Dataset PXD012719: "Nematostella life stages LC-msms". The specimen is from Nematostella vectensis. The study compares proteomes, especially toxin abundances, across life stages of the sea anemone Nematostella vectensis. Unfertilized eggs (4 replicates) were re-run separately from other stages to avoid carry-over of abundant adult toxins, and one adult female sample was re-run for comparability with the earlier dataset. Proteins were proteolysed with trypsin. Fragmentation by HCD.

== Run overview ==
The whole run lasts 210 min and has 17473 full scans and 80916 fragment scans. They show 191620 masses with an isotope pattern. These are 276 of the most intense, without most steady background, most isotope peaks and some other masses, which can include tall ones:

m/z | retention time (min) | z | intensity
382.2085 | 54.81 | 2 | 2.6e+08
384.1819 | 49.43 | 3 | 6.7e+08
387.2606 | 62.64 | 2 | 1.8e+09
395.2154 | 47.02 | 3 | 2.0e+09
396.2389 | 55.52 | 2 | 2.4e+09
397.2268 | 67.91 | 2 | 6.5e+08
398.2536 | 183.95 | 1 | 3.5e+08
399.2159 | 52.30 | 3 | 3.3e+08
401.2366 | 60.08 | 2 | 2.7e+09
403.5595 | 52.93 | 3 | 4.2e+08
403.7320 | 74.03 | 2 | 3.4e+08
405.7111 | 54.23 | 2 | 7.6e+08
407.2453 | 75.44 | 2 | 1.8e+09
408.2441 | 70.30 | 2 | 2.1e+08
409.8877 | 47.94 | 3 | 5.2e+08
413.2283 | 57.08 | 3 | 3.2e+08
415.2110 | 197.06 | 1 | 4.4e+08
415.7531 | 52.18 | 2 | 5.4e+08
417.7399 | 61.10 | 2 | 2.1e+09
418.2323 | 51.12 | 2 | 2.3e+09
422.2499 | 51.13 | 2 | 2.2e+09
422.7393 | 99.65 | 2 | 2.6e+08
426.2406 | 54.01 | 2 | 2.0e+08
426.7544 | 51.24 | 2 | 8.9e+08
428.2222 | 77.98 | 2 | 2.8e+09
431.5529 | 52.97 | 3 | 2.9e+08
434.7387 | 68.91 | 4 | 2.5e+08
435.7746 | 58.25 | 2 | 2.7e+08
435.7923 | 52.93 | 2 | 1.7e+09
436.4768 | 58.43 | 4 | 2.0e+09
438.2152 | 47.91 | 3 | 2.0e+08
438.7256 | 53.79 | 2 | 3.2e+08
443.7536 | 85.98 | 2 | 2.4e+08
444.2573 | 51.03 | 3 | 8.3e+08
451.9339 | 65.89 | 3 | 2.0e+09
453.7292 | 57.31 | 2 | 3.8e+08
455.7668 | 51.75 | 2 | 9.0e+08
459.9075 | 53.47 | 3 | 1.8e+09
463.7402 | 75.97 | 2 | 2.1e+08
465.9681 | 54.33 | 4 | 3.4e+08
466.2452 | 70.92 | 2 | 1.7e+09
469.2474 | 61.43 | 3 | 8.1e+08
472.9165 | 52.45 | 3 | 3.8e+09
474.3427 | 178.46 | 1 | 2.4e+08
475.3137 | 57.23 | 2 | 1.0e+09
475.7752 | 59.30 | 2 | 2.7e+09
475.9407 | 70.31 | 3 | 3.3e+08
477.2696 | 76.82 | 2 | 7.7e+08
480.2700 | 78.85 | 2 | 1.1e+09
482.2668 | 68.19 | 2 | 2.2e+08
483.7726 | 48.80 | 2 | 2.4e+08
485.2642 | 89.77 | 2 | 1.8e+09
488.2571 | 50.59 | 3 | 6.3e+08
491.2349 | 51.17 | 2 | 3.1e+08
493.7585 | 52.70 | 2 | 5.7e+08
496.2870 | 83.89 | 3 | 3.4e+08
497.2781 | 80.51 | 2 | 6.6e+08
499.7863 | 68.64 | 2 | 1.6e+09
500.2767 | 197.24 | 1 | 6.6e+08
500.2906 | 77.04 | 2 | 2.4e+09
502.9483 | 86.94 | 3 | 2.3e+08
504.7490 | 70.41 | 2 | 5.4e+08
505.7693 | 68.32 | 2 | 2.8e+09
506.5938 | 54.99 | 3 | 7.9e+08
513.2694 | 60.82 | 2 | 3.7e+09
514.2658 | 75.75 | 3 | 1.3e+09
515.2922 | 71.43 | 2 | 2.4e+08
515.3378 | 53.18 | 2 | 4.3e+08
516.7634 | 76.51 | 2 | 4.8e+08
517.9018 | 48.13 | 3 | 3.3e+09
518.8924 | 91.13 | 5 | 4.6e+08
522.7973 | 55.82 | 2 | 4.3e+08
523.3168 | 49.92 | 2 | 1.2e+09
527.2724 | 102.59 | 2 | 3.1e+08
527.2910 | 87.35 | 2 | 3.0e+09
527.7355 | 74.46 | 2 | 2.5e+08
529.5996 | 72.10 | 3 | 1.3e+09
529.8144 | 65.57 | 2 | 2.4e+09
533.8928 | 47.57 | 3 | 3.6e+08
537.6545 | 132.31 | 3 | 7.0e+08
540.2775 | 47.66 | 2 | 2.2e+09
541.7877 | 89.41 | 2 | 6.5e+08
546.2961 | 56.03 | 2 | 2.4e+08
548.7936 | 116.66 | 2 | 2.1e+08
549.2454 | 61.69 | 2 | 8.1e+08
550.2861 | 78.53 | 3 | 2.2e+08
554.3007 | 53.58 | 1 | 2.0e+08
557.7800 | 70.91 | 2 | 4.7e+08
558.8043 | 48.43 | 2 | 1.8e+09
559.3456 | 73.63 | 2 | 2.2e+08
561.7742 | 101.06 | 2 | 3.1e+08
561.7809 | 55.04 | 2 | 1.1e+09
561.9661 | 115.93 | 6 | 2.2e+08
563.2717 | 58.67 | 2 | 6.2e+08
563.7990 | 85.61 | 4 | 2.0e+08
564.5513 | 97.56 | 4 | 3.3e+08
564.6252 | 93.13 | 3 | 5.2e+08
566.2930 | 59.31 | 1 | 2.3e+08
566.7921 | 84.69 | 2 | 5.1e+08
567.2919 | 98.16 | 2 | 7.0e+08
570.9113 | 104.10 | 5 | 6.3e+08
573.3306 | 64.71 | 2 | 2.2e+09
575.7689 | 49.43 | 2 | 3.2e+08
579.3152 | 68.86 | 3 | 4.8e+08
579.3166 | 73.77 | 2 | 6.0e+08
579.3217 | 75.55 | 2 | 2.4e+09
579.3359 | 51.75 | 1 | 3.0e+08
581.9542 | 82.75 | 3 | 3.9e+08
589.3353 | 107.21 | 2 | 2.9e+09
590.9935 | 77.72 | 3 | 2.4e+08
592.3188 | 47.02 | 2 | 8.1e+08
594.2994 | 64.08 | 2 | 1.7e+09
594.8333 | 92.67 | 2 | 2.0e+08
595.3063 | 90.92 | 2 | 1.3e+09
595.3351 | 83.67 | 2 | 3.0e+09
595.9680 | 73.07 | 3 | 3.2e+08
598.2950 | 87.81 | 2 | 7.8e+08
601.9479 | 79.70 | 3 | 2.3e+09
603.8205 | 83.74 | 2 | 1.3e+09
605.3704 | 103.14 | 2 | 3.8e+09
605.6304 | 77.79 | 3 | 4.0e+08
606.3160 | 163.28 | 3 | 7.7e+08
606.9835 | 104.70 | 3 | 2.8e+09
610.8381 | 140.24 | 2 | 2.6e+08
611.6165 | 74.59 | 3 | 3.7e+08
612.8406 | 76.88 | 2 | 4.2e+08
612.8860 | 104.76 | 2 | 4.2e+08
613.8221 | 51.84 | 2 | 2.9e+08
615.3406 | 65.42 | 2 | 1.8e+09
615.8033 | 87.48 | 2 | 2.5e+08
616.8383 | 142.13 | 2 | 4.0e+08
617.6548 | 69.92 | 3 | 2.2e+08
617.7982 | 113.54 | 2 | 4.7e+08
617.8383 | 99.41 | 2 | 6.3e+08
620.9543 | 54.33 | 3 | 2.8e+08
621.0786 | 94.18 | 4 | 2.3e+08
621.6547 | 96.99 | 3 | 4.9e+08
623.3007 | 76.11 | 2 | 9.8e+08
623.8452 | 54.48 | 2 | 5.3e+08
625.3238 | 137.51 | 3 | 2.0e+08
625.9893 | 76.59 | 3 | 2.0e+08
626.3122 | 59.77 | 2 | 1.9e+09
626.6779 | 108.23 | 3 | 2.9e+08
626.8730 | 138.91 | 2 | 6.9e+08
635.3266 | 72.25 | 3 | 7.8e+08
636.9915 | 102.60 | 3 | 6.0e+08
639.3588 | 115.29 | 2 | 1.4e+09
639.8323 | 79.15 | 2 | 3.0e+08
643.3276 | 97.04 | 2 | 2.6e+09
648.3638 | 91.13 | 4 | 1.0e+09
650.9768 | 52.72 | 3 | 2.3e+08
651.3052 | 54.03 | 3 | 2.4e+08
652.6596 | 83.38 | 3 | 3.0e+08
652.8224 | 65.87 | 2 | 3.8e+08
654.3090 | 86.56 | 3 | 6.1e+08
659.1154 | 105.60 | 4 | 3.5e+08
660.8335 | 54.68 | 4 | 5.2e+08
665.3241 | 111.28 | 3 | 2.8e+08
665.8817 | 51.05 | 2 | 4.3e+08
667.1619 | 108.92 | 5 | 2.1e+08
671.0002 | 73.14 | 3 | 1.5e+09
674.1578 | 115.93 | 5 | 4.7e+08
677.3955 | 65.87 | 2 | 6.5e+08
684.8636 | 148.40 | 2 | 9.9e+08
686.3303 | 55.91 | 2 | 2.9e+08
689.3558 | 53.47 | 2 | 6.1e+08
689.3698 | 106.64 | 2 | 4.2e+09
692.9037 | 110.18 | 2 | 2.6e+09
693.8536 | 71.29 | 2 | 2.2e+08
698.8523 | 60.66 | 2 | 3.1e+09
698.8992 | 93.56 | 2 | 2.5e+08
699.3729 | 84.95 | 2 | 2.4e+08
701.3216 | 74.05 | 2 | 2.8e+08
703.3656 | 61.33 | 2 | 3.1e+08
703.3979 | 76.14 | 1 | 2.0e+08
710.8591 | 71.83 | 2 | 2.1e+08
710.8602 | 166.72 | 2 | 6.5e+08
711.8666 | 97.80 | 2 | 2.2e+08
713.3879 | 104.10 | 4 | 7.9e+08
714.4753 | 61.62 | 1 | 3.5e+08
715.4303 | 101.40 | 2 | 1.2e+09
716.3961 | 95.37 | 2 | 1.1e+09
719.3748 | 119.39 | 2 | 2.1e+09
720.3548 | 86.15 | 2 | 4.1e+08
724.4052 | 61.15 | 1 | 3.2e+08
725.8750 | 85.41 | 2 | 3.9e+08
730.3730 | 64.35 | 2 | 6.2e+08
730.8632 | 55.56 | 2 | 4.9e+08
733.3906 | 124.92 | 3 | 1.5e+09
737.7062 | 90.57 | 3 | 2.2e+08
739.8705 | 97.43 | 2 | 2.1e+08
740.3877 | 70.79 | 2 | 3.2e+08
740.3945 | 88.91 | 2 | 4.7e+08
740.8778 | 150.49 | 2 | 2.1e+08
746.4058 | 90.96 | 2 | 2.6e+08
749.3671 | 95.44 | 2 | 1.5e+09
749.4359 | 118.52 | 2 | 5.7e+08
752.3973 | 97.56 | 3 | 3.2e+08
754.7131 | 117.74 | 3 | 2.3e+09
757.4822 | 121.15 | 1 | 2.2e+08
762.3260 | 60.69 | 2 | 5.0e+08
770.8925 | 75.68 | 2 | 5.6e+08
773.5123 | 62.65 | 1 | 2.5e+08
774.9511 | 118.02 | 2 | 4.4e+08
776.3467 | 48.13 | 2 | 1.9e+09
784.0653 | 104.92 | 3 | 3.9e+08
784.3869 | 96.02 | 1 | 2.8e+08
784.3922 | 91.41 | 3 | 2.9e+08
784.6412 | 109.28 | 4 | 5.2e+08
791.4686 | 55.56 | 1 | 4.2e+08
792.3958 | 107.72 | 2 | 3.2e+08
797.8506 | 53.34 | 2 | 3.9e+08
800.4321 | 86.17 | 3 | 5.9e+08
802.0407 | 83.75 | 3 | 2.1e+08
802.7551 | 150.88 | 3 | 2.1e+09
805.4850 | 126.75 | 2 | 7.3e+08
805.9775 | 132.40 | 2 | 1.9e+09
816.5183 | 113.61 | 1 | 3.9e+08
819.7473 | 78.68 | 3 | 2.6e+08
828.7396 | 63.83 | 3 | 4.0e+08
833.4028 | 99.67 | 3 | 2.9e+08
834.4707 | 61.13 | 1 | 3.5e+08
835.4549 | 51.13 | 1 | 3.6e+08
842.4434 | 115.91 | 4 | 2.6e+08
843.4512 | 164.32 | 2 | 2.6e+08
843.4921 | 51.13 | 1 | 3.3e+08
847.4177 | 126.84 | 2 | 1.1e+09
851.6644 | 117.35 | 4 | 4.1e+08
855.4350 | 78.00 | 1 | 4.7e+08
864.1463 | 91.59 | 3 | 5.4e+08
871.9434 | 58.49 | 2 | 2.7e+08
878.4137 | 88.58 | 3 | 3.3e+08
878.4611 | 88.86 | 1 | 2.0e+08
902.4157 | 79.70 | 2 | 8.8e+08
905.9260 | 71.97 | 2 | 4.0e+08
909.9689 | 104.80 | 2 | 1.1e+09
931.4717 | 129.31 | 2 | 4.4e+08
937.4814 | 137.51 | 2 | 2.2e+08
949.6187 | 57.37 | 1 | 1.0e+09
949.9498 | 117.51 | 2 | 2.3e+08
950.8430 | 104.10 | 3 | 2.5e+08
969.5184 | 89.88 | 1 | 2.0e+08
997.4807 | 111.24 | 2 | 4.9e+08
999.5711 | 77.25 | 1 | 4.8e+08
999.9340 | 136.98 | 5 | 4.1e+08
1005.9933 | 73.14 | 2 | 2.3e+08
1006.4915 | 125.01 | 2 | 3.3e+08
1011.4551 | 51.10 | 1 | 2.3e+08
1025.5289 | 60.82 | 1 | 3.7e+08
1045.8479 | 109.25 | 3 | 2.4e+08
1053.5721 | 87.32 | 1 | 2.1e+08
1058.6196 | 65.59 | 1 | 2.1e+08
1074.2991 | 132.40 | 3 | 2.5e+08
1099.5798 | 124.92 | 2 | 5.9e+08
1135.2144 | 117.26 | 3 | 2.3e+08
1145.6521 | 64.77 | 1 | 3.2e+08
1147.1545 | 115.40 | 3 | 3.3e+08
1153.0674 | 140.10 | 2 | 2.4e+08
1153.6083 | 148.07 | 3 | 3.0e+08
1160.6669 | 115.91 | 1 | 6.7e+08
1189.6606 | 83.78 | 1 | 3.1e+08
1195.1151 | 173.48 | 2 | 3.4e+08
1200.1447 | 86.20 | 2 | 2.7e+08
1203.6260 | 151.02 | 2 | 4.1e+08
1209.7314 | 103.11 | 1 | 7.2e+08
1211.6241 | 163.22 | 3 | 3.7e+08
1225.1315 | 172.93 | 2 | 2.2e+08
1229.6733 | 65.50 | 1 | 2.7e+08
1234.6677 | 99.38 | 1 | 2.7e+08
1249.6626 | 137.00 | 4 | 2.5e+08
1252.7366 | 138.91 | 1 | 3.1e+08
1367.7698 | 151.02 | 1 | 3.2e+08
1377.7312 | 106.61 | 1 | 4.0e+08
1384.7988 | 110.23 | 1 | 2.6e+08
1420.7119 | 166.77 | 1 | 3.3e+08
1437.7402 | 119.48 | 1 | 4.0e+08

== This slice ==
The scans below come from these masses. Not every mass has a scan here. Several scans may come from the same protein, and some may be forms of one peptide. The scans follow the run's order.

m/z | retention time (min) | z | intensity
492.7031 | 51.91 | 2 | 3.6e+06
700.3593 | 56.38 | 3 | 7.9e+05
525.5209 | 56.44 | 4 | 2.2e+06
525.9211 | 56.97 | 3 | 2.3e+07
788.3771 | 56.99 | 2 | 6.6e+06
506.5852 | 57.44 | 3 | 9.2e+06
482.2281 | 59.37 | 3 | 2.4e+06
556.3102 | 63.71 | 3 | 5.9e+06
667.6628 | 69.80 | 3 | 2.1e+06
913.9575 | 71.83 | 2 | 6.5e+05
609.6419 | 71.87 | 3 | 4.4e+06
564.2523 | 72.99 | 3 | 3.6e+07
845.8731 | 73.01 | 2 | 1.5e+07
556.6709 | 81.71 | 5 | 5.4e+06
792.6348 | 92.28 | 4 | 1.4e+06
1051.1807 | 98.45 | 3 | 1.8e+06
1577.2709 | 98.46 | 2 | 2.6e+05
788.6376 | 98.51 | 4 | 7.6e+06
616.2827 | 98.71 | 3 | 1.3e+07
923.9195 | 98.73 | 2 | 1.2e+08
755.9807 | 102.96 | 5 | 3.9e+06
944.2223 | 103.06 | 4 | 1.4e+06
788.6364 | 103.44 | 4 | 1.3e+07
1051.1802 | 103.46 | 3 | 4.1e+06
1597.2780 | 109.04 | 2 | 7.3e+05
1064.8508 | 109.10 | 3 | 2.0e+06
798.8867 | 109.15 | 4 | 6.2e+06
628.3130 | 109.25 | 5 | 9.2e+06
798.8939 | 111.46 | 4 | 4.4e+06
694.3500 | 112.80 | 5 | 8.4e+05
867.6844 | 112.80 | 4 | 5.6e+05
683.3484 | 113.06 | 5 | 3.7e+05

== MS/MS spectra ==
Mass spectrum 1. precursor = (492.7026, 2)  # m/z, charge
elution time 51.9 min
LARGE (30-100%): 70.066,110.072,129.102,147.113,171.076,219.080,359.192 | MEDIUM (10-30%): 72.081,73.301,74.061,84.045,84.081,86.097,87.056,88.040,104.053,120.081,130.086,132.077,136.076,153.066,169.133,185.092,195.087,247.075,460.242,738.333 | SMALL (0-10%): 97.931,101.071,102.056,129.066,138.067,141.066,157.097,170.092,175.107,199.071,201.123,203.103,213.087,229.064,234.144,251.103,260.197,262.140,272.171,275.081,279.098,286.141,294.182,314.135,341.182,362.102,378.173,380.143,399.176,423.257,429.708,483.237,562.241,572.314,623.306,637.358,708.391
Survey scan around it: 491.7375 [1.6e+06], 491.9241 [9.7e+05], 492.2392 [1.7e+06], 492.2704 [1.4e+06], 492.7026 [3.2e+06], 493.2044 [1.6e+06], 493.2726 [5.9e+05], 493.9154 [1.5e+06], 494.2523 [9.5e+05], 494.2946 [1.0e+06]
Plausible peptides:
  DMDYTPDK (0.99)
Peak annotations: {"70.07": "imm. P", "74.06": "imm. T", "84.08": "imm. K-17", "88.04": "a1", "104.05": "imm. M", "129.10": "y1-18", "130.09": "y1-17", "136.08": "imm. Y", "147.11": "y1", "185.09": "PD-28 internal", "213.09": "PD internal", "219.08": "a2", "229.06": "b2-18", "247.08": "b2", "251.10": "DY-28 internal", "262.14": "y2", "279.10": "DY internal", "314.14": "TPD internal", "341.18": "y3-18", "359.19": "y3", "362.10": "b3", "380.14": "DYT internal", "460.24": "y4", "623.31": "y5", "738.33": "y6"}

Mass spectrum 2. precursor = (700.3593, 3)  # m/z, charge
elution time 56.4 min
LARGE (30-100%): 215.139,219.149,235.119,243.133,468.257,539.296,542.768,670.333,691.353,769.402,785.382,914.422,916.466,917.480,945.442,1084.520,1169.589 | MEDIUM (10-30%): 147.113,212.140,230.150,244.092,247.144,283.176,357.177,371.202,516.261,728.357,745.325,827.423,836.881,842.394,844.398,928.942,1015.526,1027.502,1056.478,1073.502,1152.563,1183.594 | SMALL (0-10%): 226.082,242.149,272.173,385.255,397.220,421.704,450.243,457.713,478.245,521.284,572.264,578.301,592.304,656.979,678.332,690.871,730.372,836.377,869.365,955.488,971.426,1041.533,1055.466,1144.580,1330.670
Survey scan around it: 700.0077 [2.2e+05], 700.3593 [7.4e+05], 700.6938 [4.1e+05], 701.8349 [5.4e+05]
Plausible peptides:
  IENPK(+57.02)TSQEVFVMAPHSK (0.70)
Peak annotations: {"147.11": "y1", "215.14": "a2", "219.15": "VF-28 internal", "226.08": "EN-18 internal", "235.12": "PH internal", "243.13": "b2", "244.09": "EN internal", "247.14": "VF internal", "283.18": "PK(+57.02) internal", "357.18": "b3", "371.20": "y3", "397.22": "NPK(+57.02) internal", "450.24": "y4-18", "468.26": "y4", "478.25": "b8^2", "521.28": "y5-18", "539.30": "y5", "542.77": "b9^2", "592.30": "b10^2", "670.33": "y6", "728.36": "PK(+57.02)TSQE internal", "769.40": "y7", "827.42": "b7", "916.47": "y8", "955.49": "b8", "1015.53": "y9", "1084.52": "b9", "1144.58": "y10", "1183.59": "b10", "1330.67": "b11"}

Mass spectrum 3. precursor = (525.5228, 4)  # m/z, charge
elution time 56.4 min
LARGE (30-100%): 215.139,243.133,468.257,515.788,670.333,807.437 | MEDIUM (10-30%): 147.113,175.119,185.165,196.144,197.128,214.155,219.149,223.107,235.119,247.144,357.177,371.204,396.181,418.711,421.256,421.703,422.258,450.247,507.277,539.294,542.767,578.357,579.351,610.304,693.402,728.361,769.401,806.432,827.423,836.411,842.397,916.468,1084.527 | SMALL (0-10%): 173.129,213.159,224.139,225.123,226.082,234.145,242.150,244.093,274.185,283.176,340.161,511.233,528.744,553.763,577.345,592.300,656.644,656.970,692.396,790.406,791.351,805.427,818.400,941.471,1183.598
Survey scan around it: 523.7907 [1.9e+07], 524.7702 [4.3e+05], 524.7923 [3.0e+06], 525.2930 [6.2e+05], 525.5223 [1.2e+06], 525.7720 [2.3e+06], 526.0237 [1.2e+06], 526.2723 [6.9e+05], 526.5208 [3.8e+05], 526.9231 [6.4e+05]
Plausible peptides:
  IENPK(+57.02)TSQEVFVMAPHSK (0.65)
Peak annotations: {"147.11": "y1", "215.14": "a2", "225.12": "b2-18", "234.15": "y2", "243.13": "b2", "357.18": "b3", "371.20": "y3", "450.25": "y4-18", "468.26": "y4", "539.29": "y5", "542.77": "b9^2", "592.30": "b10^2", "670.33": "y6", "728.36": "PK(+57.02)TSQE internal", "769.40": "y7", "827.42": "b7", "916.47": "y8", "1084.53": "b9", "1183.60": "b10"}

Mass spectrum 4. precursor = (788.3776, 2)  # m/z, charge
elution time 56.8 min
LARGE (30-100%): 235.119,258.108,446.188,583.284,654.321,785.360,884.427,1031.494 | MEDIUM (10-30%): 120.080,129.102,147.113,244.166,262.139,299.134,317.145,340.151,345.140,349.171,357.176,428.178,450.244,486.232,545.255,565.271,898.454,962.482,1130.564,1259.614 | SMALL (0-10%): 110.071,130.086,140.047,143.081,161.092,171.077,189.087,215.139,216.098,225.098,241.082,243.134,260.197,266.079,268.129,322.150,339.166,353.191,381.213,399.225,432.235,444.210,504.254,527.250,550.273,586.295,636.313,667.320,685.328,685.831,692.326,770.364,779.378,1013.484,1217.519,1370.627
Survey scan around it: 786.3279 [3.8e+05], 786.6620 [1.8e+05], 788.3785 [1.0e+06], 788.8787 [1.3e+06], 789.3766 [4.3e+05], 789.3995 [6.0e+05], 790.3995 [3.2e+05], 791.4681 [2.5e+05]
Plausible peptides:
  TSQEVFVMAPHSKD (0.99)
Peak annotations: {"110.07": "imm. H", "120.08": "imm. F", "161.09": "a2", "171.08": "b2-18", "189.09": "b2", "216.10": "SQ internal", "225.10": "HS internal", "235.12": "PH internal", "258.11": "QE internal", "262.14": "y2", "299.13": "b3-18", "317.15": "b3", "322.15": "PHS internal", "339.17": "QEV-18 internal", "345.14": "SQE internal", "349.17": "y3", "353.19": "HSK internal", "357.18": "QEV internal", "428.18": "b4-18", "444.21": "SQEV internal", "446.19": "b4", "450.24": "PHSK internal", "486.23": "y4", "527.25": "b5-18", "545.26": "b5", "565.27": "y5-18", "583.28": "y5", "636.31": "y6-18", "654.32": "y6", "685.33": "y12-18^2", "685.83": "y12-17^2", "692.33": "b6", "779.38": "precursor-18^2", "785.36": "y7", "884.43": "y8", "1013.48": "y9-18", "1031.49": "y9", "1130.56": "y10", "1259.61": "y11", "1370.63": "y12-17"}

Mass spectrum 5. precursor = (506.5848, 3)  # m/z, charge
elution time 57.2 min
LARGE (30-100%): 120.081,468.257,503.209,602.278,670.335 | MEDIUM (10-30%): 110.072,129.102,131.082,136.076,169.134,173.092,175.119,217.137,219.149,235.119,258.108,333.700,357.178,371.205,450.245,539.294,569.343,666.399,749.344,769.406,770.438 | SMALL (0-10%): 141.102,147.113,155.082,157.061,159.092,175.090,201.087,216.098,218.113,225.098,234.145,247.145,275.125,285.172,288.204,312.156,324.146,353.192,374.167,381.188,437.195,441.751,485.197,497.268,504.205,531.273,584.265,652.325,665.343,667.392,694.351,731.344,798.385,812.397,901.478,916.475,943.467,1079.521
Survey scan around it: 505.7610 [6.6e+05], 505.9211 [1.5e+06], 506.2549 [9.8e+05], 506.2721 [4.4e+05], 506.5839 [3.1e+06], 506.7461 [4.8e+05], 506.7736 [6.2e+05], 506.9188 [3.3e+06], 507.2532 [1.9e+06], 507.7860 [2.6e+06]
Plausible peptides:
  (+57.02)-TSQEVFVMAPHSK (0.75)
Peak annotations: {"110.07": "imm. H", "120.08": "imm. F", "129.10": "y1-18", "131.08": "a1", "147.11": "y1", "216.10": "SQ internal", "218.11": "a2", "219.15": "VF-28 internal", "225.10": "HS internal", "234.15": "y2", "235.12": "PH internal", "247.15": "VF internal", "258.11": "QE internal", "353.19": "y3-18", "357.18": "QEV internal", "371.21": "y3", "374.17": "b3", "437.20": "MAPH internal", "450.25": "y4-18", "468.26": "y4", "485.20": "b4-18", "503.21": "b4", "539.29": "y5", "584.27": "b5-18", "602.28": "b5", "652.33": "y6-18", "670.34": "y6", "749.34": "b6", "769.41": "y7", "916.48": "y8"}

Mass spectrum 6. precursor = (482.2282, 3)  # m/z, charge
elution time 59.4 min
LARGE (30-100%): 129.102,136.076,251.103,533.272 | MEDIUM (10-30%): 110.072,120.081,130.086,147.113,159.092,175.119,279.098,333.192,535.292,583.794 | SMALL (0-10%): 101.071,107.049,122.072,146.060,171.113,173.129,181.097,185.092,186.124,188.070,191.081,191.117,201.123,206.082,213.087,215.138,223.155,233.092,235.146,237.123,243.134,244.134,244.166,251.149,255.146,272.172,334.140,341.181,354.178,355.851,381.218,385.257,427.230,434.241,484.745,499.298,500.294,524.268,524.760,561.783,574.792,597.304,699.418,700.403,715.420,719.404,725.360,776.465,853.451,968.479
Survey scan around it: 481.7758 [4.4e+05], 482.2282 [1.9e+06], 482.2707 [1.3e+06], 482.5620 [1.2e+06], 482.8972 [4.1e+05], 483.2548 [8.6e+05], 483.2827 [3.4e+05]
Plausible peptides:
  DYTPDKQYTWK (0.99)
Peak annotations: {"101.07": "imm. Q", "129.10": "y1-18", "130.09": "y1-17", "136.08": "imm. Y", "147.11": "y1", "159.09": "imm. W", "185.09": "PD-28 internal", "213.09": "PD internal", "251.10": "a2", "279.10": "b2", "333.19": "y2", "341.18": "PDK internal", "354.18": "y5-18^2", "355.85": "y8^3", "427.23": "y6^2", "434.24": "y3", "484.75": "y7^2", "524.27": "y8-18^2", "524.76": "y8-17^2", "533.27": "y8^2", "574.79": "y9-18^2", "583.79": "y9^2", "597.30": "y4", "725.36": "y5", "853.45": "y6", "968.48": "y7"}

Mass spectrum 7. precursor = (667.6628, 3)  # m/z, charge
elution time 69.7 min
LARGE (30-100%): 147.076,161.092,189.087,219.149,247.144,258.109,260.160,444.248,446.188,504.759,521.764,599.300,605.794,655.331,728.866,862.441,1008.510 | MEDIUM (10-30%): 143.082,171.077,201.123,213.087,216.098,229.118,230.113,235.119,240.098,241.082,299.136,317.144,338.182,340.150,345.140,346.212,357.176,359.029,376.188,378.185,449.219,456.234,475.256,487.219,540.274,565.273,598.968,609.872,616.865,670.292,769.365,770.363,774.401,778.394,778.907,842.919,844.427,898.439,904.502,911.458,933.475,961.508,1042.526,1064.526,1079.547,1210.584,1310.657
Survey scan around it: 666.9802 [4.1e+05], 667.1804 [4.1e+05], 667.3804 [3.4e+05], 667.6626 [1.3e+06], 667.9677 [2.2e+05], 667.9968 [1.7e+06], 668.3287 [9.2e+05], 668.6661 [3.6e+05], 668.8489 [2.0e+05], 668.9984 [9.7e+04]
Against scan 4, the neutral mass is about 425.23 Da heavier. Recurring here: that scan's b2, b3 and b4. Moved by the same mass: that scan's y3 to 774.40 (y7 here), y4 to 911.46 (y8 here), y5 to 1008.51 (y9 here), y6 to 1079.55 (y10 here), y7 to 1210.58 (y11 here).
Plausible peptides:
  TSQEVFVMAPHSKDPSIQ (0.99)
Peak annotations: {"147.08": "y1", "161.09": "a2", "171.08": "b2-18", "189.09": "b2", "201.12": "SI internal", "213.09": "DP internal", "216.10": "SQ internal", "219.15": "VF-28 internal", "229.12": "EV internal", "230.11": "QE-28 internal", "235.12": "PH internal", "240.10": "QE-18 internal", "247.14": "VF internal", "258.11": "QE internal", "260.16": "y2", "299.14": "b3-18", "317.14": "b3", "345.14": "SQE internal", "346.21": "VFV internal", "357.18": "QEV internal", "376.19": "EVF internal", "378.19": "FVM internal", "444.25": "y4", "446.19": "b4", "449.22": "FVMA internal", "456.23": "y8^2", "475.26": "EVFV internal", "504.76": "y9^2", "540.27": "y10^2", "565.27": "PHSKD internal", "605.79": "y11^2", "655.33": "y12^2", "728.87": "y13^2", "770.36": "b14-18^2", "774.40": "y7", "778.39": "y14^2", "842.92": "y15^2", "898.44": "y16-17^2", "911.46": "y8", "1008.51": "y9", "1079.55": "y10", "1210.58": "y11"}

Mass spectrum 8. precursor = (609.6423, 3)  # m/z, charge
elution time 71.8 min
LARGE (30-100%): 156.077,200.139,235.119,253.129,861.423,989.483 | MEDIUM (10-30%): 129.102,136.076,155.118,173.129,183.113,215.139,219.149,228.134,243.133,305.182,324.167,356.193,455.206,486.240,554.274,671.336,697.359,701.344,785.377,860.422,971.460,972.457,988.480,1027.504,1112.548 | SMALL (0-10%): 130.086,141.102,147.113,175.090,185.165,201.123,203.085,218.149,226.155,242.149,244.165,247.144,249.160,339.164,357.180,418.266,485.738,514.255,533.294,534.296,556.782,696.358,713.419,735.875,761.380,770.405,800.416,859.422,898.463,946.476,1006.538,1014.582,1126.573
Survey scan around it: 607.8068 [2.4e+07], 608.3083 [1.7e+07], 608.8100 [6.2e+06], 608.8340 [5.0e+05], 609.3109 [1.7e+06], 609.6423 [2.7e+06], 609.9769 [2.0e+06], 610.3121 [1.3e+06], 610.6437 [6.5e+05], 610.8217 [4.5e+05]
Plausible peptides:
  IENPKTSQEVFVMAPH (0.99)
Peak annotations: {"156.08": "y1", "215.14": "a2", "235.12": "y2-18", "243.13": "b2", "253.13": "y2", "324.17": "y3", "339.16": "b3-18", "357.18": "b3", "455.21": "y4", "514.26": "b9^2", "554.27": "y5", "671.34": "PKTSQE internal", "701.34": "y6", "735.88": "y13^2", "770.41": "b7", "800.42": "y7", "898.46": "b8", "1027.50": "b9", "1126.57": "b10"}

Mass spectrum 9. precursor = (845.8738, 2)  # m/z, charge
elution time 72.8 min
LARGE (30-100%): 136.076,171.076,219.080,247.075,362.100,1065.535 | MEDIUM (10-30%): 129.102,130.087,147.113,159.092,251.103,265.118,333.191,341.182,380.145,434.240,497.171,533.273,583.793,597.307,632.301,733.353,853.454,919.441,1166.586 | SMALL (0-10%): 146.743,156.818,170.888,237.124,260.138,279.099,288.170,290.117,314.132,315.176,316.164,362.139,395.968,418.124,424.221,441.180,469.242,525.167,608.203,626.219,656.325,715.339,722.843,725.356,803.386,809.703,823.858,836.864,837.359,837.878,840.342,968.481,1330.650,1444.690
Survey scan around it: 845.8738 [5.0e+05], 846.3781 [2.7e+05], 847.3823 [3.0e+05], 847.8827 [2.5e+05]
Against scan 6, the neutral mass is about 246.07 Da heavier. Recurring here: scan 6's y2, y3, y4, y5, y6, y7, y8^2 and y9^2. Moved by the same mass: that scan's b2 to 525.17 (b4 here).
Plausible peptides:
  DMDYTPDKQYTWK (0.99)
Peak annotations: {"129.10": "y1-18", "130.09": "y1-17", "136.08": "imm. Y", "147.11": "y1", "159.09": "imm. W", "219.08": "a2", "237.12": "YT-28 internal", "247.08": "b2", "251.10": "DY-28 internal", "265.12": "YT internal", "279.10": "DY internal", "316.16": "y2-17", "333.19": "y2", "341.18": "PDK internal", "362.10": "b3", "380.15": "DYT internal", "434.24": "y3", "469.24": "PDKQ internal", "497.17": "a4", "525.17": "b4", "533.27": "y8^2", "583.79": "y9^2", "597.31": "y4", "608.20": "b5-18", "626.22": "b5", "632.30": "PDKQY internal", "656.33": "y10-18^2", "722.84": "y11^2", "725.36": "y5", "733.35": "PDKQYT internal", "836.86": "precursor-18^2", "837.36": "precursor-17^2", "853.45": "y6", "968.48": "y7", "1065.54": "y8", "1166.59": "y9", "1444.69": "y11"}

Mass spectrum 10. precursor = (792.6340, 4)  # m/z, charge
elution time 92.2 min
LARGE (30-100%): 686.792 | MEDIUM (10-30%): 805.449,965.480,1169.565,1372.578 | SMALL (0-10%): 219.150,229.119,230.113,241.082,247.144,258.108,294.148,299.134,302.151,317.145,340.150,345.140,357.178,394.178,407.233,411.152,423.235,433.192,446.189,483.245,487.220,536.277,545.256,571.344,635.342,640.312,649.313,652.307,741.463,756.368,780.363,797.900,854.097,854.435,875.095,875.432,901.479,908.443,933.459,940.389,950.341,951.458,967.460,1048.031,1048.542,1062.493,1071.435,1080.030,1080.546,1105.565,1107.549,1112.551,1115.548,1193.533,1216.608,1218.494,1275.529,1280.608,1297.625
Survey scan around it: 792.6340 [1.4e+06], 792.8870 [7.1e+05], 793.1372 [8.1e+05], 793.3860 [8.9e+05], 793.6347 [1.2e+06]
Compared with scan 4, the neutral mass is about 1591.77 Da heavier. Recurring here: that scan's b3, b4 and b5.
Plausible peptides:
  TSQEVFVM(+15.99)APHSKDPSIQGFC(+57.02)GIVEIM(+15.99)K (0.99)
Peak annotations: {"294.15": "y2", "299.13": "b3-18", "317.15": "b3", "345.14": "SQE internal", "357.18": "QEV internal", "394.18": "FVM(+15.99) internal", "407.23": "y3", "446.19": "b4", "483.25": "y8^2", "536.28": "y4", "545.26": "b5", "571.34": "y5-64", "635.34": "y5", "640.31": "y11-18^2", "649.31": "y11^2", "797.90": "y14^2", "805.45": "y7", "875.10": "y23^3", "875.43": "y23^3 13C", "901.48": "y8-64", "965.48": "y8", "1048.03": "y19-64^2", "1048.54": "y9-64", "1080.03": "y19^2", "1105.57": "y10-64", "1112.55": "y9", "1115.55": "y20^2", "1169.57": "y10", "1280.61": "y11-17", "1297.63": "y11"}

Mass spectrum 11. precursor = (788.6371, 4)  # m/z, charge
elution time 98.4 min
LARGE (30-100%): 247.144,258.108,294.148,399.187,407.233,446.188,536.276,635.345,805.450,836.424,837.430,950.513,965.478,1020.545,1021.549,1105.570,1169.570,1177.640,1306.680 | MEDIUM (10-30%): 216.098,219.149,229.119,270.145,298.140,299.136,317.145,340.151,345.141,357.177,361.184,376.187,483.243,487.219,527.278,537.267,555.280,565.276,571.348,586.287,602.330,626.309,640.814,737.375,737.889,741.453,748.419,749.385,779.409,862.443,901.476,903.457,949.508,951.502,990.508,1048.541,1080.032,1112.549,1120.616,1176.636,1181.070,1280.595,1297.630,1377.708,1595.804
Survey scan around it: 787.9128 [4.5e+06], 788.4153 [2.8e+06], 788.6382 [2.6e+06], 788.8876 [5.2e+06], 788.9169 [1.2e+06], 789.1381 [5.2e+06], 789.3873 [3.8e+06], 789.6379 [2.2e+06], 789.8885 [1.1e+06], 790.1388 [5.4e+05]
Relative to scan 10, this peptide measures about 15.99 Da lighter. Shared peaks include scan 10's y5, y7, y8, y8^2, y9, y10, y11 and y19^2.
Plausible peptides:
  TSQEVFVMAPHSKDPSIQGFC(+57.02)GIVEIM(+15.99)K (0.99)
Peak annotations: {"294.15": "y2", "299.14": "b3-18", "317.15": "b3", "345.14": "SQE internal", "357.18": "QEV internal", "376.19": "EVF internal", "407.23": "y3", "446.19": "b4", "483.24": "y8^2", "536.28": "y4", "565.28": "PHSKD internal", "571.35": "y5-64", "635.35": "y5", "640.81": "y11-17^2", "741.45": "y7-64", "748.42": "y6", "749.39": "y13^2", "805.45": "y7", "901.48": "y8-64", "965.48": "y8", "1080.03": "y19^2", "1105.57": "y10-64", "1112.55": "y9", "1169.57": "y10", "1181.07": "y21^2", "1280.60": "y11-17", "1297.63": "y11"}

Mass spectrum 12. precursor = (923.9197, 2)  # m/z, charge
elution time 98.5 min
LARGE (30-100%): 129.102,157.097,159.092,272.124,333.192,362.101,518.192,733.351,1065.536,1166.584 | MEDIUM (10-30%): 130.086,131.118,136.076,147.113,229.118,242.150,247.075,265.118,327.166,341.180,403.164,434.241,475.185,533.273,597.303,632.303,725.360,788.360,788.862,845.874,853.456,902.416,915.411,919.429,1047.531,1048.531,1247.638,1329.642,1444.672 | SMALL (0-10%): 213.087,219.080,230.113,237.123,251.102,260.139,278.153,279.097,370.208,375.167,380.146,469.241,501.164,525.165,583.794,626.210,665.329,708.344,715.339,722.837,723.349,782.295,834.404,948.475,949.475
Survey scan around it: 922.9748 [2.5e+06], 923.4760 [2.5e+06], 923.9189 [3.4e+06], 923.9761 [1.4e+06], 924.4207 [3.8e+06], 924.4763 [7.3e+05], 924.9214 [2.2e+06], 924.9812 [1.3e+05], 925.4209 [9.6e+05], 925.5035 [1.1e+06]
Against scan 9, the neutral mass is about 156.09 Da heavier. Shared peaks include that scan's y5, y6, y8, y8^2, y9, y9^2, y11 and y11^2. Moved by the same mass: that scan's b2 to 403.16 (b3 here), b3 to 518.19 (b4 here), b5 to 782.30 (b6 here).
Plausible peptides:
  (+43.01)-IDMDYTPDKQYTWK (0.90)
Peak annotations: {"129.10": "a1", "130.09": "y1-17", "136.08": "imm. Y", "147.11": "y1", "157.10": "b1", "159.09": "imm. W", "213.09": "PD internal", "219.08": "DM-28 internal", "237.12": "YT-28 internal", "247.08": "DM internal", "251.10": "DY-28 internal", "265.12": "YT internal", "272.12": "b2", "279.10": "DY internal", "333.19": "y2", "341.18": "PDK internal", "362.10": "DMD internal", "375.17": "a3", "380.15": "DYT internal", "403.16": "b3", "434.24": "y3", "469.24": "PDKQ internal", "518.19": "b4", "525.17": "DMDY internal", "533.27": "y8^2", "583.79": "y9^2", "597.30": "y4", "632.30": "PDKQY internal", "665.33": "y10^2", "722.84": "y11^2", "725.36": "y5", "733.35": "PDKQYT internal", "782.30": "b6", "788.36": "y12^2", "788.86": "y12^2 13C", "845.87": "y13^2", "853.46": "y6", "915.41": "precursor-17^2", "1047.53": "y8-18", "1048.53": "y8-18 13C", "1065.54": "y8", "1166.58": "y9", "1329.64": "y10", "1444.67": "y11"}

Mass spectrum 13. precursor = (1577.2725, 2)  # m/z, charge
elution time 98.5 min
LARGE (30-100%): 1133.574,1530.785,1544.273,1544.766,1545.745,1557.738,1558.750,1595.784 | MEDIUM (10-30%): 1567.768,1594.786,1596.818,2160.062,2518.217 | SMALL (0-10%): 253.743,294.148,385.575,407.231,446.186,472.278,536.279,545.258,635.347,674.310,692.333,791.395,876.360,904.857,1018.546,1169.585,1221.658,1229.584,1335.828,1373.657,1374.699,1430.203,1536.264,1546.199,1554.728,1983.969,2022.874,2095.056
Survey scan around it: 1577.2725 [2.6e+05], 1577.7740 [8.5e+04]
Plausible peptides:
  TSQEVFVMAPHSKDPSIQ(+0.98)GFC(+57.02)GIVEIM(+15.99)K at M+1 (0.90)
Peak annotations: {"294.15": "y2", "407.23": "y3", "446.19": "b4", "472.28": "y4-64", "536.28": "y4", "545.26": "b5", "635.35": "y5", "674.31": "b6-18", "692.33": "b6", "791.40": "b7", "1169.59": "y10", "1373.66": "b25^2", "1430.20": "b26^2", "1544.77": "precursor-64^2", "1557.74": "b14", "1558.75": "b14 13C", "1567.77": "precursor-18^2", "1595.78": "y14", "1983.97": "b18", "2160.06": "y19", "2518.22": "b23"}

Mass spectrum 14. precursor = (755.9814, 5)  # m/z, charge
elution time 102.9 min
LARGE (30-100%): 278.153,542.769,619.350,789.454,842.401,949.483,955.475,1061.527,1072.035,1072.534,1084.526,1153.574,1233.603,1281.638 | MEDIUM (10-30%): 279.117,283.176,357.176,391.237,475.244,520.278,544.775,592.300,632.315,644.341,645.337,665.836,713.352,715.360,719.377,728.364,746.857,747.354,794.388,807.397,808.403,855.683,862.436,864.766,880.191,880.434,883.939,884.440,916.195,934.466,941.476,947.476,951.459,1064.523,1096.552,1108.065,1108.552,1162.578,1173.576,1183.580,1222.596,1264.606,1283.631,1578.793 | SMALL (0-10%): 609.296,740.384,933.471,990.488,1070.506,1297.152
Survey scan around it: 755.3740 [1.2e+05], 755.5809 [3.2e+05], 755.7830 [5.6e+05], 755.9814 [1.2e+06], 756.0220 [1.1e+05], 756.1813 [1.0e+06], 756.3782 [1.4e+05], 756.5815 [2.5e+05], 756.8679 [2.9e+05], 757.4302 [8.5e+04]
Plausible peptides:
  IENPK(+43.01)TSQEVFVM(+15.99)APHSKDPSIQGFC(+57.02)GIVEIMK (0.30)
  (+43.01)-IENPKTSQEVFVM(+15.99)APHSKDPSIQGFC(+57.02)GIVEIMK (0.10)
Peak annotations (first sequence): {"278.15": "y2", "357.18": "b3", "391.24": "y3", "475.24": "y8^2", "520.28": "y4", "619.35": "y5", "632.32": "y11-18^2", "789.45": "y7", "808.40": "b14-18^2", "941.48": "b8", "949.48": "y8", "1070.51": "b9", "1072.04": "y19^2", "1072.53": "y19^2 13C", "1096.55": "y9", "1153.57": "y10", "1264.61": "y11-17", "1281.64": "y11", "1578.79": "y14"}

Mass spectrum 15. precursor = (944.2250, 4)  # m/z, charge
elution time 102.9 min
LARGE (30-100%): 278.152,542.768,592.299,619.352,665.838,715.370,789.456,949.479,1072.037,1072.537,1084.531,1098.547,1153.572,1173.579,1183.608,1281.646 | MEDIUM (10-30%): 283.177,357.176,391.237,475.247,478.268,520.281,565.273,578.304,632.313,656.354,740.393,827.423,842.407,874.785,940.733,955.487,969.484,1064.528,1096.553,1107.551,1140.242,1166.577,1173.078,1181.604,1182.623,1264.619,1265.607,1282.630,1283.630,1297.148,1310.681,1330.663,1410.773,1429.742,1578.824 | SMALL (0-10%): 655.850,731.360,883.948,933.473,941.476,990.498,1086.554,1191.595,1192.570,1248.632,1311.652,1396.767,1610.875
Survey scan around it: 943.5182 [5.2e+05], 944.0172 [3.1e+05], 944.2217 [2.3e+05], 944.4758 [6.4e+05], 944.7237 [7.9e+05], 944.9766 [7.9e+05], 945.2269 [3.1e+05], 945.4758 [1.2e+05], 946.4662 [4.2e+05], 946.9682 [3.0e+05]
Plausible peptides:
  IENPK(+57.02)TSQEVFVMAPHSKDPSIQGFC(+57.02)GIVEIMK (0.70)
Peak annotations: {"278.15": "y2", "283.18": "PK(+57.02) internal", "357.18": "b3", "391.24": "y3", "475.25": "y8^2", "520.28": "y4", "542.77": "b9^2", "565.27": "PHSKD internal", "592.30": "b10^2", "619.35": "y5", "632.31": "y11-18^2", "665.84": "b11^2", "715.37": "b12^2", "740.39": "b6", "789.46": "y7", "827.42": "b7", "933.47": "b16^2", "949.48": "y8", "955.49": "b8", "1072.04": "y19^2", "1072.54": "y19^2 13C", "1084.53": "b9", "1096.55": "y9", "1098.55": "b19^2", "1107.55": "y20^2", "1153.57": "y10", "1166.58": "b10-17", "1173.08": "y21^2", "1173.58": "y21^2 13C", "1183.61": "b10", "1264.62": "y11-17", "1281.65": "y11", "1330.66": "b11", "1429.74": "b12", "1578.82": "y14"}

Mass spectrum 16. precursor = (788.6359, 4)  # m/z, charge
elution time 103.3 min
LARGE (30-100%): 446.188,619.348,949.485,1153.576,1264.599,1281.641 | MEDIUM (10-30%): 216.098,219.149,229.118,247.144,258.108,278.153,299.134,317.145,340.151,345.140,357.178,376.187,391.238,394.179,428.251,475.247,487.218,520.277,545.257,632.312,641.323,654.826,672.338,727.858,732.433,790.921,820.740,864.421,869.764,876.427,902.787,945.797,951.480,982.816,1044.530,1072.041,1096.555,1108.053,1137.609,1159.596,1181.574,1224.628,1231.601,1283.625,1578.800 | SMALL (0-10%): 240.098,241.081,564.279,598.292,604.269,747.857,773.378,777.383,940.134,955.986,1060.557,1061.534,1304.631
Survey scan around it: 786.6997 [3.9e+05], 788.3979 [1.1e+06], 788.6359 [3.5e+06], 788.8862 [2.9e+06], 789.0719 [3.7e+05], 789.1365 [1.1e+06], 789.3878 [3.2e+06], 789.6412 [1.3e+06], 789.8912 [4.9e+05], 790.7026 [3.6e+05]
Relative to scan 10, this peptide measures about 15.99 Da lighter. The peaks in common include that scan's b3, b4 and b5. Moved by the same mass: scan 10's y2 to 278.15, y3 to 391.24, y4 to 520.28, y5 to 619.35, y8 to 949.49.
Plausible peptides:
  TSQEVFVM(+15.99)APHSKDPSIQGFC(+57.02)GIVEIMK (0.99)
Peak annotations: {"216.10": "SQ internal", "219.15": "VF-28 internal", "229.12": "EV internal", "240.10": "QE-18 internal", "247.14": "VF internal", "258.11": "QE internal", "278.15": "y2", "299.13": "b3-18", "317.15": "b3", "345.14": "SQE internal", "357.18": "QEV internal", "376.19": "EVF internal", "391.24": "y3", "394.18": "FVM(+15.99) internal", "446.19": "b4", "475.25": "y8^2", "520.28": "y4", "545.26": "b5", "619.35": "y5", "632.31": "y11-18^2", "641.32": "y11^2", "732.43": "y6", "773.38": "b7-18", "820.74": "y22^3", "869.76": "y23^3", "902.79": "y24^3", "945.80": "y25^3", "949.49": "y8", "1072.04": "y19^2", "1096.56": "y9", "1153.58": "y10", "1264.60": "y11-17", "1281.64": "y11", "1578.80": "y14"}

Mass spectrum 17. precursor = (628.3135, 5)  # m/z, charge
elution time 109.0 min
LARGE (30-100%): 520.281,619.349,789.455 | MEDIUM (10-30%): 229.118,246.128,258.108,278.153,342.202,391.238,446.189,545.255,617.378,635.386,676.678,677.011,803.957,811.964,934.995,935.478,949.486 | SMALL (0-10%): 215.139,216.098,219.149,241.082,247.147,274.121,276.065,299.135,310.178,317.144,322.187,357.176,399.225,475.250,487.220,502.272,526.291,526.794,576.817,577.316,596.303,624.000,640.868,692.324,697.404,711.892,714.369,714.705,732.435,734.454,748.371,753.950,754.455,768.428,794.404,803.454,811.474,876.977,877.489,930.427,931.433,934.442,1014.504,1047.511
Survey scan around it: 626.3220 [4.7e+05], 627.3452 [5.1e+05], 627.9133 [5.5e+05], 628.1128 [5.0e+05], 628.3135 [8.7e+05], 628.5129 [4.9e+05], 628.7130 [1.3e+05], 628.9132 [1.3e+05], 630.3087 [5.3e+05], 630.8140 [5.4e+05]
Plausible peptides:
  TSQEVFVMAPHSKDPSIQGFC(+57.02)GIVEIMK at M+2 (0.90)
Peak annotations: {"216.10": "SQ internal", "229.12": "EV internal", "258.11": "QE internal", "278.15": "y2", "299.14": "b3-18", "310.18": "y5^2", "317.14": "b3", "342.20": "IVE internal", "357.18": "QEV internal", "391.24": "y3", "399.23": "GIVE internal", "446.19": "b4", "475.25": "y8^2", "502.27": "y4-18", "520.28": "y4", "545.26": "b5", "619.35": "y5", "692.32": "b6", "732.44": "y6", "789.46": "y7", "949.49": "y8", "1014.50": "y18-18^2"}

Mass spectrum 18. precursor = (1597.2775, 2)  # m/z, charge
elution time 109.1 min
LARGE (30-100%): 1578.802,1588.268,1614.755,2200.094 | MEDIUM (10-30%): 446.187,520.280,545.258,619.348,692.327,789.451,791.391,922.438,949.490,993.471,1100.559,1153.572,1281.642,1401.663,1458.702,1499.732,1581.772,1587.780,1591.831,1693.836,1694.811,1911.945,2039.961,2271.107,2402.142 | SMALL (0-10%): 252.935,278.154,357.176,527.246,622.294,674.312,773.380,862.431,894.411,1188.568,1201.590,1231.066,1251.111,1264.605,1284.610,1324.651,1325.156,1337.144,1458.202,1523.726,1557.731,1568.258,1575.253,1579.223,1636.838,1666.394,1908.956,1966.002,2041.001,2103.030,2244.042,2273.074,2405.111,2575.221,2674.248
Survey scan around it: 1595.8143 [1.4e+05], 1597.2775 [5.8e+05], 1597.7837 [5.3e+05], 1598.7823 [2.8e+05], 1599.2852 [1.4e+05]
Plausible peptides:
  TSQEVFVMAPHSK(+58.01)DPSIQGFC(+57.02)GIVEIMK (0.50)
Peak annotations: {"278.15": "y2", "357.18": "QEV internal", "446.19": "b4", "520.28": "y4", "527.25": "b5-18", "545.26": "b5", "619.35": "y5", "674.31": "b6-18", "692.33": "b6", "773.38": "b7-18", "789.45": "y7", "791.39": "b7", "922.44": "b8", "949.49": "y8", "993.47": "b9", "1153.57": "y10", "1264.61": "y11-17", "1281.64": "y11", "1325.16": "y23^2", "1458.70": "b26^2", "1578.80": "y14", "1588.27": "precursor-18^2", "1693.84": "y15", "1694.81": "b15-18", "2041.00": "b18", "2405.11": "b21", "2575.22": "b23", "2674.25": "b24"}

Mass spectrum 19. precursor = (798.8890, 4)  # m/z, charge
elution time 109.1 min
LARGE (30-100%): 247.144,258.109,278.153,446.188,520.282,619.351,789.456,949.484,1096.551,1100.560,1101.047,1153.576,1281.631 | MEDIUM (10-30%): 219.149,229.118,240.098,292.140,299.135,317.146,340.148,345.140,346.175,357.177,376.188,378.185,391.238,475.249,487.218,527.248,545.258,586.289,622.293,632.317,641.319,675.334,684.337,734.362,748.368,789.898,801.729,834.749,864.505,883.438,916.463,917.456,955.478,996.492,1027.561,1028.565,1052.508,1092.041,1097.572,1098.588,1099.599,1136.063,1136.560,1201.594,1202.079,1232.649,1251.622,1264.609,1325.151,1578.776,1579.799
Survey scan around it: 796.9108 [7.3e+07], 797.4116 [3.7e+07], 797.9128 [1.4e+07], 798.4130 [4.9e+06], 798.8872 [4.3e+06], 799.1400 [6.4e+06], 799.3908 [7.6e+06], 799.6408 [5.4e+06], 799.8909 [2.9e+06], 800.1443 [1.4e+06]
Plausible peptides:
  TSQEVFVMAPH(+57.02)SKDPSIQGFC(+57.02)GIVEIMK (0.40)
  TSQEVFVMAPHSK(+57.02)DPSIQGFC(+57.02)GIVEIMK (0.30)
Peak annotations (first sequence): {"219.15": "VF-28 internal", "229.12": "EV internal", "240.10": "QE-18 internal", "247.14": "VF internal", "258.11": "QE internal", "278.15": "y2", "292.14": "PH(+57.02) internal", "299.14": "b3-18", "317.15": "b3", "345.14": "SQE internal", "357.18": "QEV internal", "376.19": "EVF internal", "378.19": "FVM internal", "391.24": "y3", "446.19": "b4", "475.25": "y8^2", "520.28": "y4", "527.25": "b5-18", "545.26": "b5", "619.35": "y5", "622.29": "PH(+57.02)SKD internal", "632.32": "y11-18^2", "641.32": "y11^2", "789.46": "y7", "789.90": "y14^2", "883.44": "y23^3", "916.46": "y24^3", "949.48": "y8", "1092.04": "y19-17^2", "1096.55": "y9", "1100.56": "y19^2", "1136.06": "y20^2", "1136.56": "y10-17", "1153.58": "y10", "1201.59": "y21^2", "1264.61": "y11-17", "1281.63": "y11"}

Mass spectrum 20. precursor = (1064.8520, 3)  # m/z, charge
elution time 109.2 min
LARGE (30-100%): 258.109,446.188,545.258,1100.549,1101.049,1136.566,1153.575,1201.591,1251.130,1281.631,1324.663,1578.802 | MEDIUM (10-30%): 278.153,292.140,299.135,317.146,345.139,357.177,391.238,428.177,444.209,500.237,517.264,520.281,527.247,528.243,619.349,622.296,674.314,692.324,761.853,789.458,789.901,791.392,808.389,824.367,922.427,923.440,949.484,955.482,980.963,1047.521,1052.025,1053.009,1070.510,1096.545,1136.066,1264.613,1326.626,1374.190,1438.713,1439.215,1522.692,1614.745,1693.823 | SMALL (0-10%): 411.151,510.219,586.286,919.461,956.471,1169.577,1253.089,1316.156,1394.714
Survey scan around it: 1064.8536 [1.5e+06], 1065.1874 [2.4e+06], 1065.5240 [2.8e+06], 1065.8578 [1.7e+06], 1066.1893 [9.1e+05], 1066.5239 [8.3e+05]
Plausible peptides:
  TSQEVFVMAPH(+57.02)SKDPSIQGFC(+57.02)GIVEIMK (0.40)
  TSQEVFVMAPHSK(+57.02)DPSIQGFC(+57.02)GIVEIMK (0.30)
Peak annotations (first sequence): {"258.11": "QE internal", "278.15": "y2", "292.14": "PH(+57.02) internal", "299.14": "b3-18", "317.15": "b3", "345.14": "SQE internal", "357.18": "QEV internal", "391.24": "y3", "428.18": "b4-18", "444.21": "SQEV internal", "446.19": "b4", "517.26": "a5", "520.28": "y4", "527.25": "b5-18", "545.26": "b5", "619.35": "y5", "622.30": "PH(+57.02)SKD internal", "674.31": "b6-18", "692.32": "b6", "789.46": "y7", "789.90": "y14^2", "791.39": "b7", "922.43": "b8", "949.48": "y8", "956.47": "b17^2", "1052.03": "y18^2", "1096.55": "y9", "1100.55": "y19^2", "1101.05": "y19^2 13C", "1136.07": "y20^2", "1136.57": "y20^2 13C", "1153.58": "y10", "1201.59": "y21^2", "1251.13": "y22^2", "1264.61": "y11-17", "1281.63": "y11", "1316.16": "y23-17^2", "1324.66": "y23^2", "1374.19": "y24^2", "1394.71": "y12", "1438.71": "y25^2", "1439.22": "y25^2 13C", "1578.80": "y14", "1614.75": "b14", "1693.82": "y15"}

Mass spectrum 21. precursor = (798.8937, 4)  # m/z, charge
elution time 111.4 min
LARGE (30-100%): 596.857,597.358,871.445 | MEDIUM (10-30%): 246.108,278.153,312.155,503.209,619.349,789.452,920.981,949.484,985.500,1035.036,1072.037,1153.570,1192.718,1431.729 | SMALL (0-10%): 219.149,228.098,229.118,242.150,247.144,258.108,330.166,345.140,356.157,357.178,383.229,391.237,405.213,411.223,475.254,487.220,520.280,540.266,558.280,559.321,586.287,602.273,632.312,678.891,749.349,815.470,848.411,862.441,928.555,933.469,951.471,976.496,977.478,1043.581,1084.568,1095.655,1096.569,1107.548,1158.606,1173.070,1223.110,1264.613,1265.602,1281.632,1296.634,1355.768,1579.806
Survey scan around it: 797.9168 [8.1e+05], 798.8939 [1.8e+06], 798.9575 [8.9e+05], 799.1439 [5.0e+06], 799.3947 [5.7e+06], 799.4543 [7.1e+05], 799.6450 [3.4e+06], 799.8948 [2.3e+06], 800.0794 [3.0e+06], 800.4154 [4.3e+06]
Against scan 16, this peptide measures about 41.03 Da heavier. Recurring here: scan 16's y2, y3, y4, y5, y8, y10, y11 and y19^2.
Plausible peptides:
  (+57.02)-TSQEVFVMAPHSKDPSIQGFC(+57.02)GIVEIMK (0.70)
Peak annotations: {"228.10": "b2-18", "246.11": "b2", "278.15": "y2", "345.14": "SQE internal", "356.16": "b3-18", "357.18": "QEV internal", "391.24": "y3", "475.25": "EVFV internal", "503.21": "b4", "520.28": "y4", "540.27": "y9-17^2", "602.27": "b5", "619.35": "y5", "632.31": "y11-18^2", "749.35": "b6", "789.45": "y7", "848.41": "b7", "949.48": "y8", "1072.04": "y19^2", "1107.55": "y20^2", "1153.57": "y10", "1173.07": "y21^2", "1264.61": "y11-17", "1281.63": "y11"}

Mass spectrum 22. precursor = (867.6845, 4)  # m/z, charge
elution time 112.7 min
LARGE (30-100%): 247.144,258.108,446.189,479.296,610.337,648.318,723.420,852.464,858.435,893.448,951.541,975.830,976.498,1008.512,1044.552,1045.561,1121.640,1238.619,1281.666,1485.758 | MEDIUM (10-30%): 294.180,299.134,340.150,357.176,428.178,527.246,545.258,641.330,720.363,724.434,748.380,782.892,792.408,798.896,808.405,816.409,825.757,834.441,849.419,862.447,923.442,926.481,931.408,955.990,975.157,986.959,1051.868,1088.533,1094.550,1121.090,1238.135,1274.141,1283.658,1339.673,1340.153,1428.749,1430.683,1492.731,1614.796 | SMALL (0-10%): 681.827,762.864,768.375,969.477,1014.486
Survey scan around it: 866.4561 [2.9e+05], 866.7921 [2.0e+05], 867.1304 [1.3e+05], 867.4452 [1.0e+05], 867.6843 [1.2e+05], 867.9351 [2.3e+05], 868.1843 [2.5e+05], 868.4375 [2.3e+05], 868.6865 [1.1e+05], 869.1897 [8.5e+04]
Relative to scan 10, this peptide measures about 300.20 Da heavier. Shared peaks include that scan's b4 and b5. Moved by the same mass, divided by the ion's charge: that scan's y23^3 to 975.16 (y25^3 here).
Plausible peptides:
  TSQEVFVMAPHSKDPSIQGFC(+57.02)GIVEIMK(+57.02)FK (0.90)
Peak annotations: {"247.14": "VF internal", "258.11": "QE internal", "294.18": "y2", "299.13": "b3-18", "357.18": "QEV internal", "428.18": "b4-18", "446.19": "b4", "479.30": "y3", "527.25": "b5-18", "545.26": "b5", "610.34": "y4", "641.33": "y10^2", "723.42": "y5", "798.90": "y13-17^2", "825.76": "y21^3", "834.44": "y6-18", "849.42": "y22^3", "852.46": "y6", "951.54": "y7", "955.99": "y16^2", "975.16": "y25^3", "1121.09": "y19^2", "1121.64": "y9", "1238.14": "y21^2", "1281.67": "y10", "1428.75": "y11", "1485.76": "y12"}

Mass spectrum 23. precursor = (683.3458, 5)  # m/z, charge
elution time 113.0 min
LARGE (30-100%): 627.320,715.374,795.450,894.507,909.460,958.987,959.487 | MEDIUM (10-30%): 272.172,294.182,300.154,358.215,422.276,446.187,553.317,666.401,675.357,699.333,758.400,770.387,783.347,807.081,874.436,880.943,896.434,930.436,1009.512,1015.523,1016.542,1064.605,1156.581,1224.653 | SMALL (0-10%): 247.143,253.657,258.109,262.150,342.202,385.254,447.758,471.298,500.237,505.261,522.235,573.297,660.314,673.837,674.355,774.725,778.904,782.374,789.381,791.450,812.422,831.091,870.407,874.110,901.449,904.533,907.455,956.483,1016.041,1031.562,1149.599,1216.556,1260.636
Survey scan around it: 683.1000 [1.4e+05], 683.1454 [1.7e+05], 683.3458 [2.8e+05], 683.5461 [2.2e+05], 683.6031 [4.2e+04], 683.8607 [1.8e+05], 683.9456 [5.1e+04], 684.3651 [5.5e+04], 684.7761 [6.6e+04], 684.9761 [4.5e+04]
Plausible peptides:
  TSQEVFVMAPHSKDPSIQGFC(+57.02)GIVEIMKFK at M+2 (0.90)
Peak annotations: {"294.18": "y2", "342.20": "IVE internal", "422.28": "y3", "446.19": "b4", "447.76": "y7^2", "553.32": "y4", "666.40": "y5", "770.39": "y13-17^2", "778.90": "y13^2", "795.45": "y6", "874.11": "y23^3", "894.51": "y7", "1064.61": "y9", "1224.65": "y10"}

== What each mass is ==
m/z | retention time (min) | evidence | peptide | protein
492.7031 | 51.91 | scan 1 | DMDYTPDK | Vitellogenin (A7S177)
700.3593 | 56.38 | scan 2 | IENPK(+57.02)TSQEVFVMAPHSK (uncertain) | Vitellogenin (A7S177), if the peptide is right
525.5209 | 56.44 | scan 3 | IENPK(+57.02)TSQEVFVMAPHSK (uncertain) | Vitellogenin (A7S177), if the peptide is right
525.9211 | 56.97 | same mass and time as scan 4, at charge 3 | TSQEVFVMAPHSKD | Vitellogenin (A7S177)
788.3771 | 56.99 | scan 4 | TSQEVFVMAPHSKD | Vitellogenin (A7S177)
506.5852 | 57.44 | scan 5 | (+57.02)-TSQEVFVMAPHSK (uncertain) | Vitellogenin (A7S177), if the peptide is right
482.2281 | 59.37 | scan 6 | DYTPDKQYTWK | Vitellogenin (A7S177)
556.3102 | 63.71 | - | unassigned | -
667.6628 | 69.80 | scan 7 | TSQEVFVMAPHSKDPSIQ | Vitellogenin (A7S177)
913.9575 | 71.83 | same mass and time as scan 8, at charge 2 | IENPKTSQEVFVMAPH | Vitellogenin (A7S177)
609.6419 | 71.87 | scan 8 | IENPKTSQEVFVMAPH | Vitellogenin (A7S177)
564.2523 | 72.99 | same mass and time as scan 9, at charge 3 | DMDYTPDKQYTWK | Vitellogenin (A7S177)
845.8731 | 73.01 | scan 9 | DMDYTPDKQYTWK | Vitellogenin (A7S177)
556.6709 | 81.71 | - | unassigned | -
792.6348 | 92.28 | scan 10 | TSQEVFVM(+15.99)APHSKDPSIQGFC(+57.02)GIVEIM(+15.99)K | Vitellogenin (A7S177)
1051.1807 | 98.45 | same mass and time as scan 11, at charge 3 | TSQEVFVMAPHSKDPSIQGFC(+57.02)GIVEIM(+15.99)K | Vitellogenin (A7S177)
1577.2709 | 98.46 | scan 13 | TSQEVFVMAPHSKDPSIQ(+0.98)GFC(+57.02)GIVEIM(+15.99)K at M+1 | Vitellogenin (A7S177)
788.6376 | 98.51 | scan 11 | TSQEVFVMAPHSKDPSIQGFC(+57.02)GIVEIM(+15.99)K | Vitellogenin (A7S177)
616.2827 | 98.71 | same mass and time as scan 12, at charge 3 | (+43.01)-IDMDYTPDKQYTWK | Vitellogenin (A7S177)
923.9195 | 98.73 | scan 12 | (+43.01)-IDMDYTPDKQYTWK | Vitellogenin (A7S177)
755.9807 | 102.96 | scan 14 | IENPK(+43.01)TSQEVFVM(+15.99)APHSKDPSIQGFC(+57.02)GIVEIMK (only a guess) | Vitellogenin (A7S177), if the peptide is right
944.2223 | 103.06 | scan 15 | IENPK(+57.02)TSQEVFVMAPHSKDPSIQGFC(+57.02)GIVEIMK (uncertain) | Vitellogenin (A7S177), if the peptide is right
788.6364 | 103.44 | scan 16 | TSQEVFVM(+15.99)APHSKDPSIQGFC(+57.02)GIVEIMK | Vitellogenin (A7S177)
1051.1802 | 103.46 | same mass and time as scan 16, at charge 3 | TSQEVFVM(+15.99)APHSKDPSIQGFC(+57.02)GIVEIMK | Vitellogenin (A7S177)
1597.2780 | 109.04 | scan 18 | TSQEVFVMAPHSK(+58.01)DPSIQGFC(+57.02)GIVEIMK (only a guess) | Vitellogenin (A7S177), if the peptide is right
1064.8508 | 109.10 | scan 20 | TSQEVFVMAPH(+57.02)SKDPSIQGFC(+57.02)GIVEIMK (only a guess) | Vitellogenin (A7S177), if the peptide is right
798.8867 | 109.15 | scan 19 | TSQEVFVMAPH(+57.02)SKDPSIQGFC(+57.02)GIVEIMK (only a guess) | Vitellogenin (A7S177), if the peptide is right
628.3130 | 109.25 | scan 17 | TSQEVFVMAPHSKDPSIQGFC(+57.02)GIVEIMK at M+2 | Vitellogenin (A7S177)
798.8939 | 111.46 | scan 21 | (+57.02)-TSQEVFVMAPHSKDPSIQGFC(+57.02)GIVEIMK (uncertain) | Vitellogenin (A7S177), if the peptide is right
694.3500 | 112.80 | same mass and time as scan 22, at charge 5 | TSQEVFVMAPHSKDPSIQGFC(+57.02)GIVEIMK(+57.02)FK | Vitellogenin (A7S177)
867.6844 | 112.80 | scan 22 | TSQEVFVMAPHSKDPSIQGFC(+57.02)GIVEIMK(+57.02)FK | Vitellogenin (A7S177)
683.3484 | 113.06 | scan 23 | TSQEVFVMAPHSKDPSIQGFC(+57.02)GIVEIMKFK at M+2 | Vitellogenin (A7S177)

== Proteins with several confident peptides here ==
- Scans 1, 4, 6, 7, 8, 9, 10, 11, 12, 13, 16, 17, 22 and 23: 9 peptides of Vitellogenin (NEMVEDRAFT_v1g205229, A7S177). These scans cover residues 995-1043 of its 1488 residues. Scans 2, 3, 5, 14, 15, 18, 19, 20 and 21 may belong here too.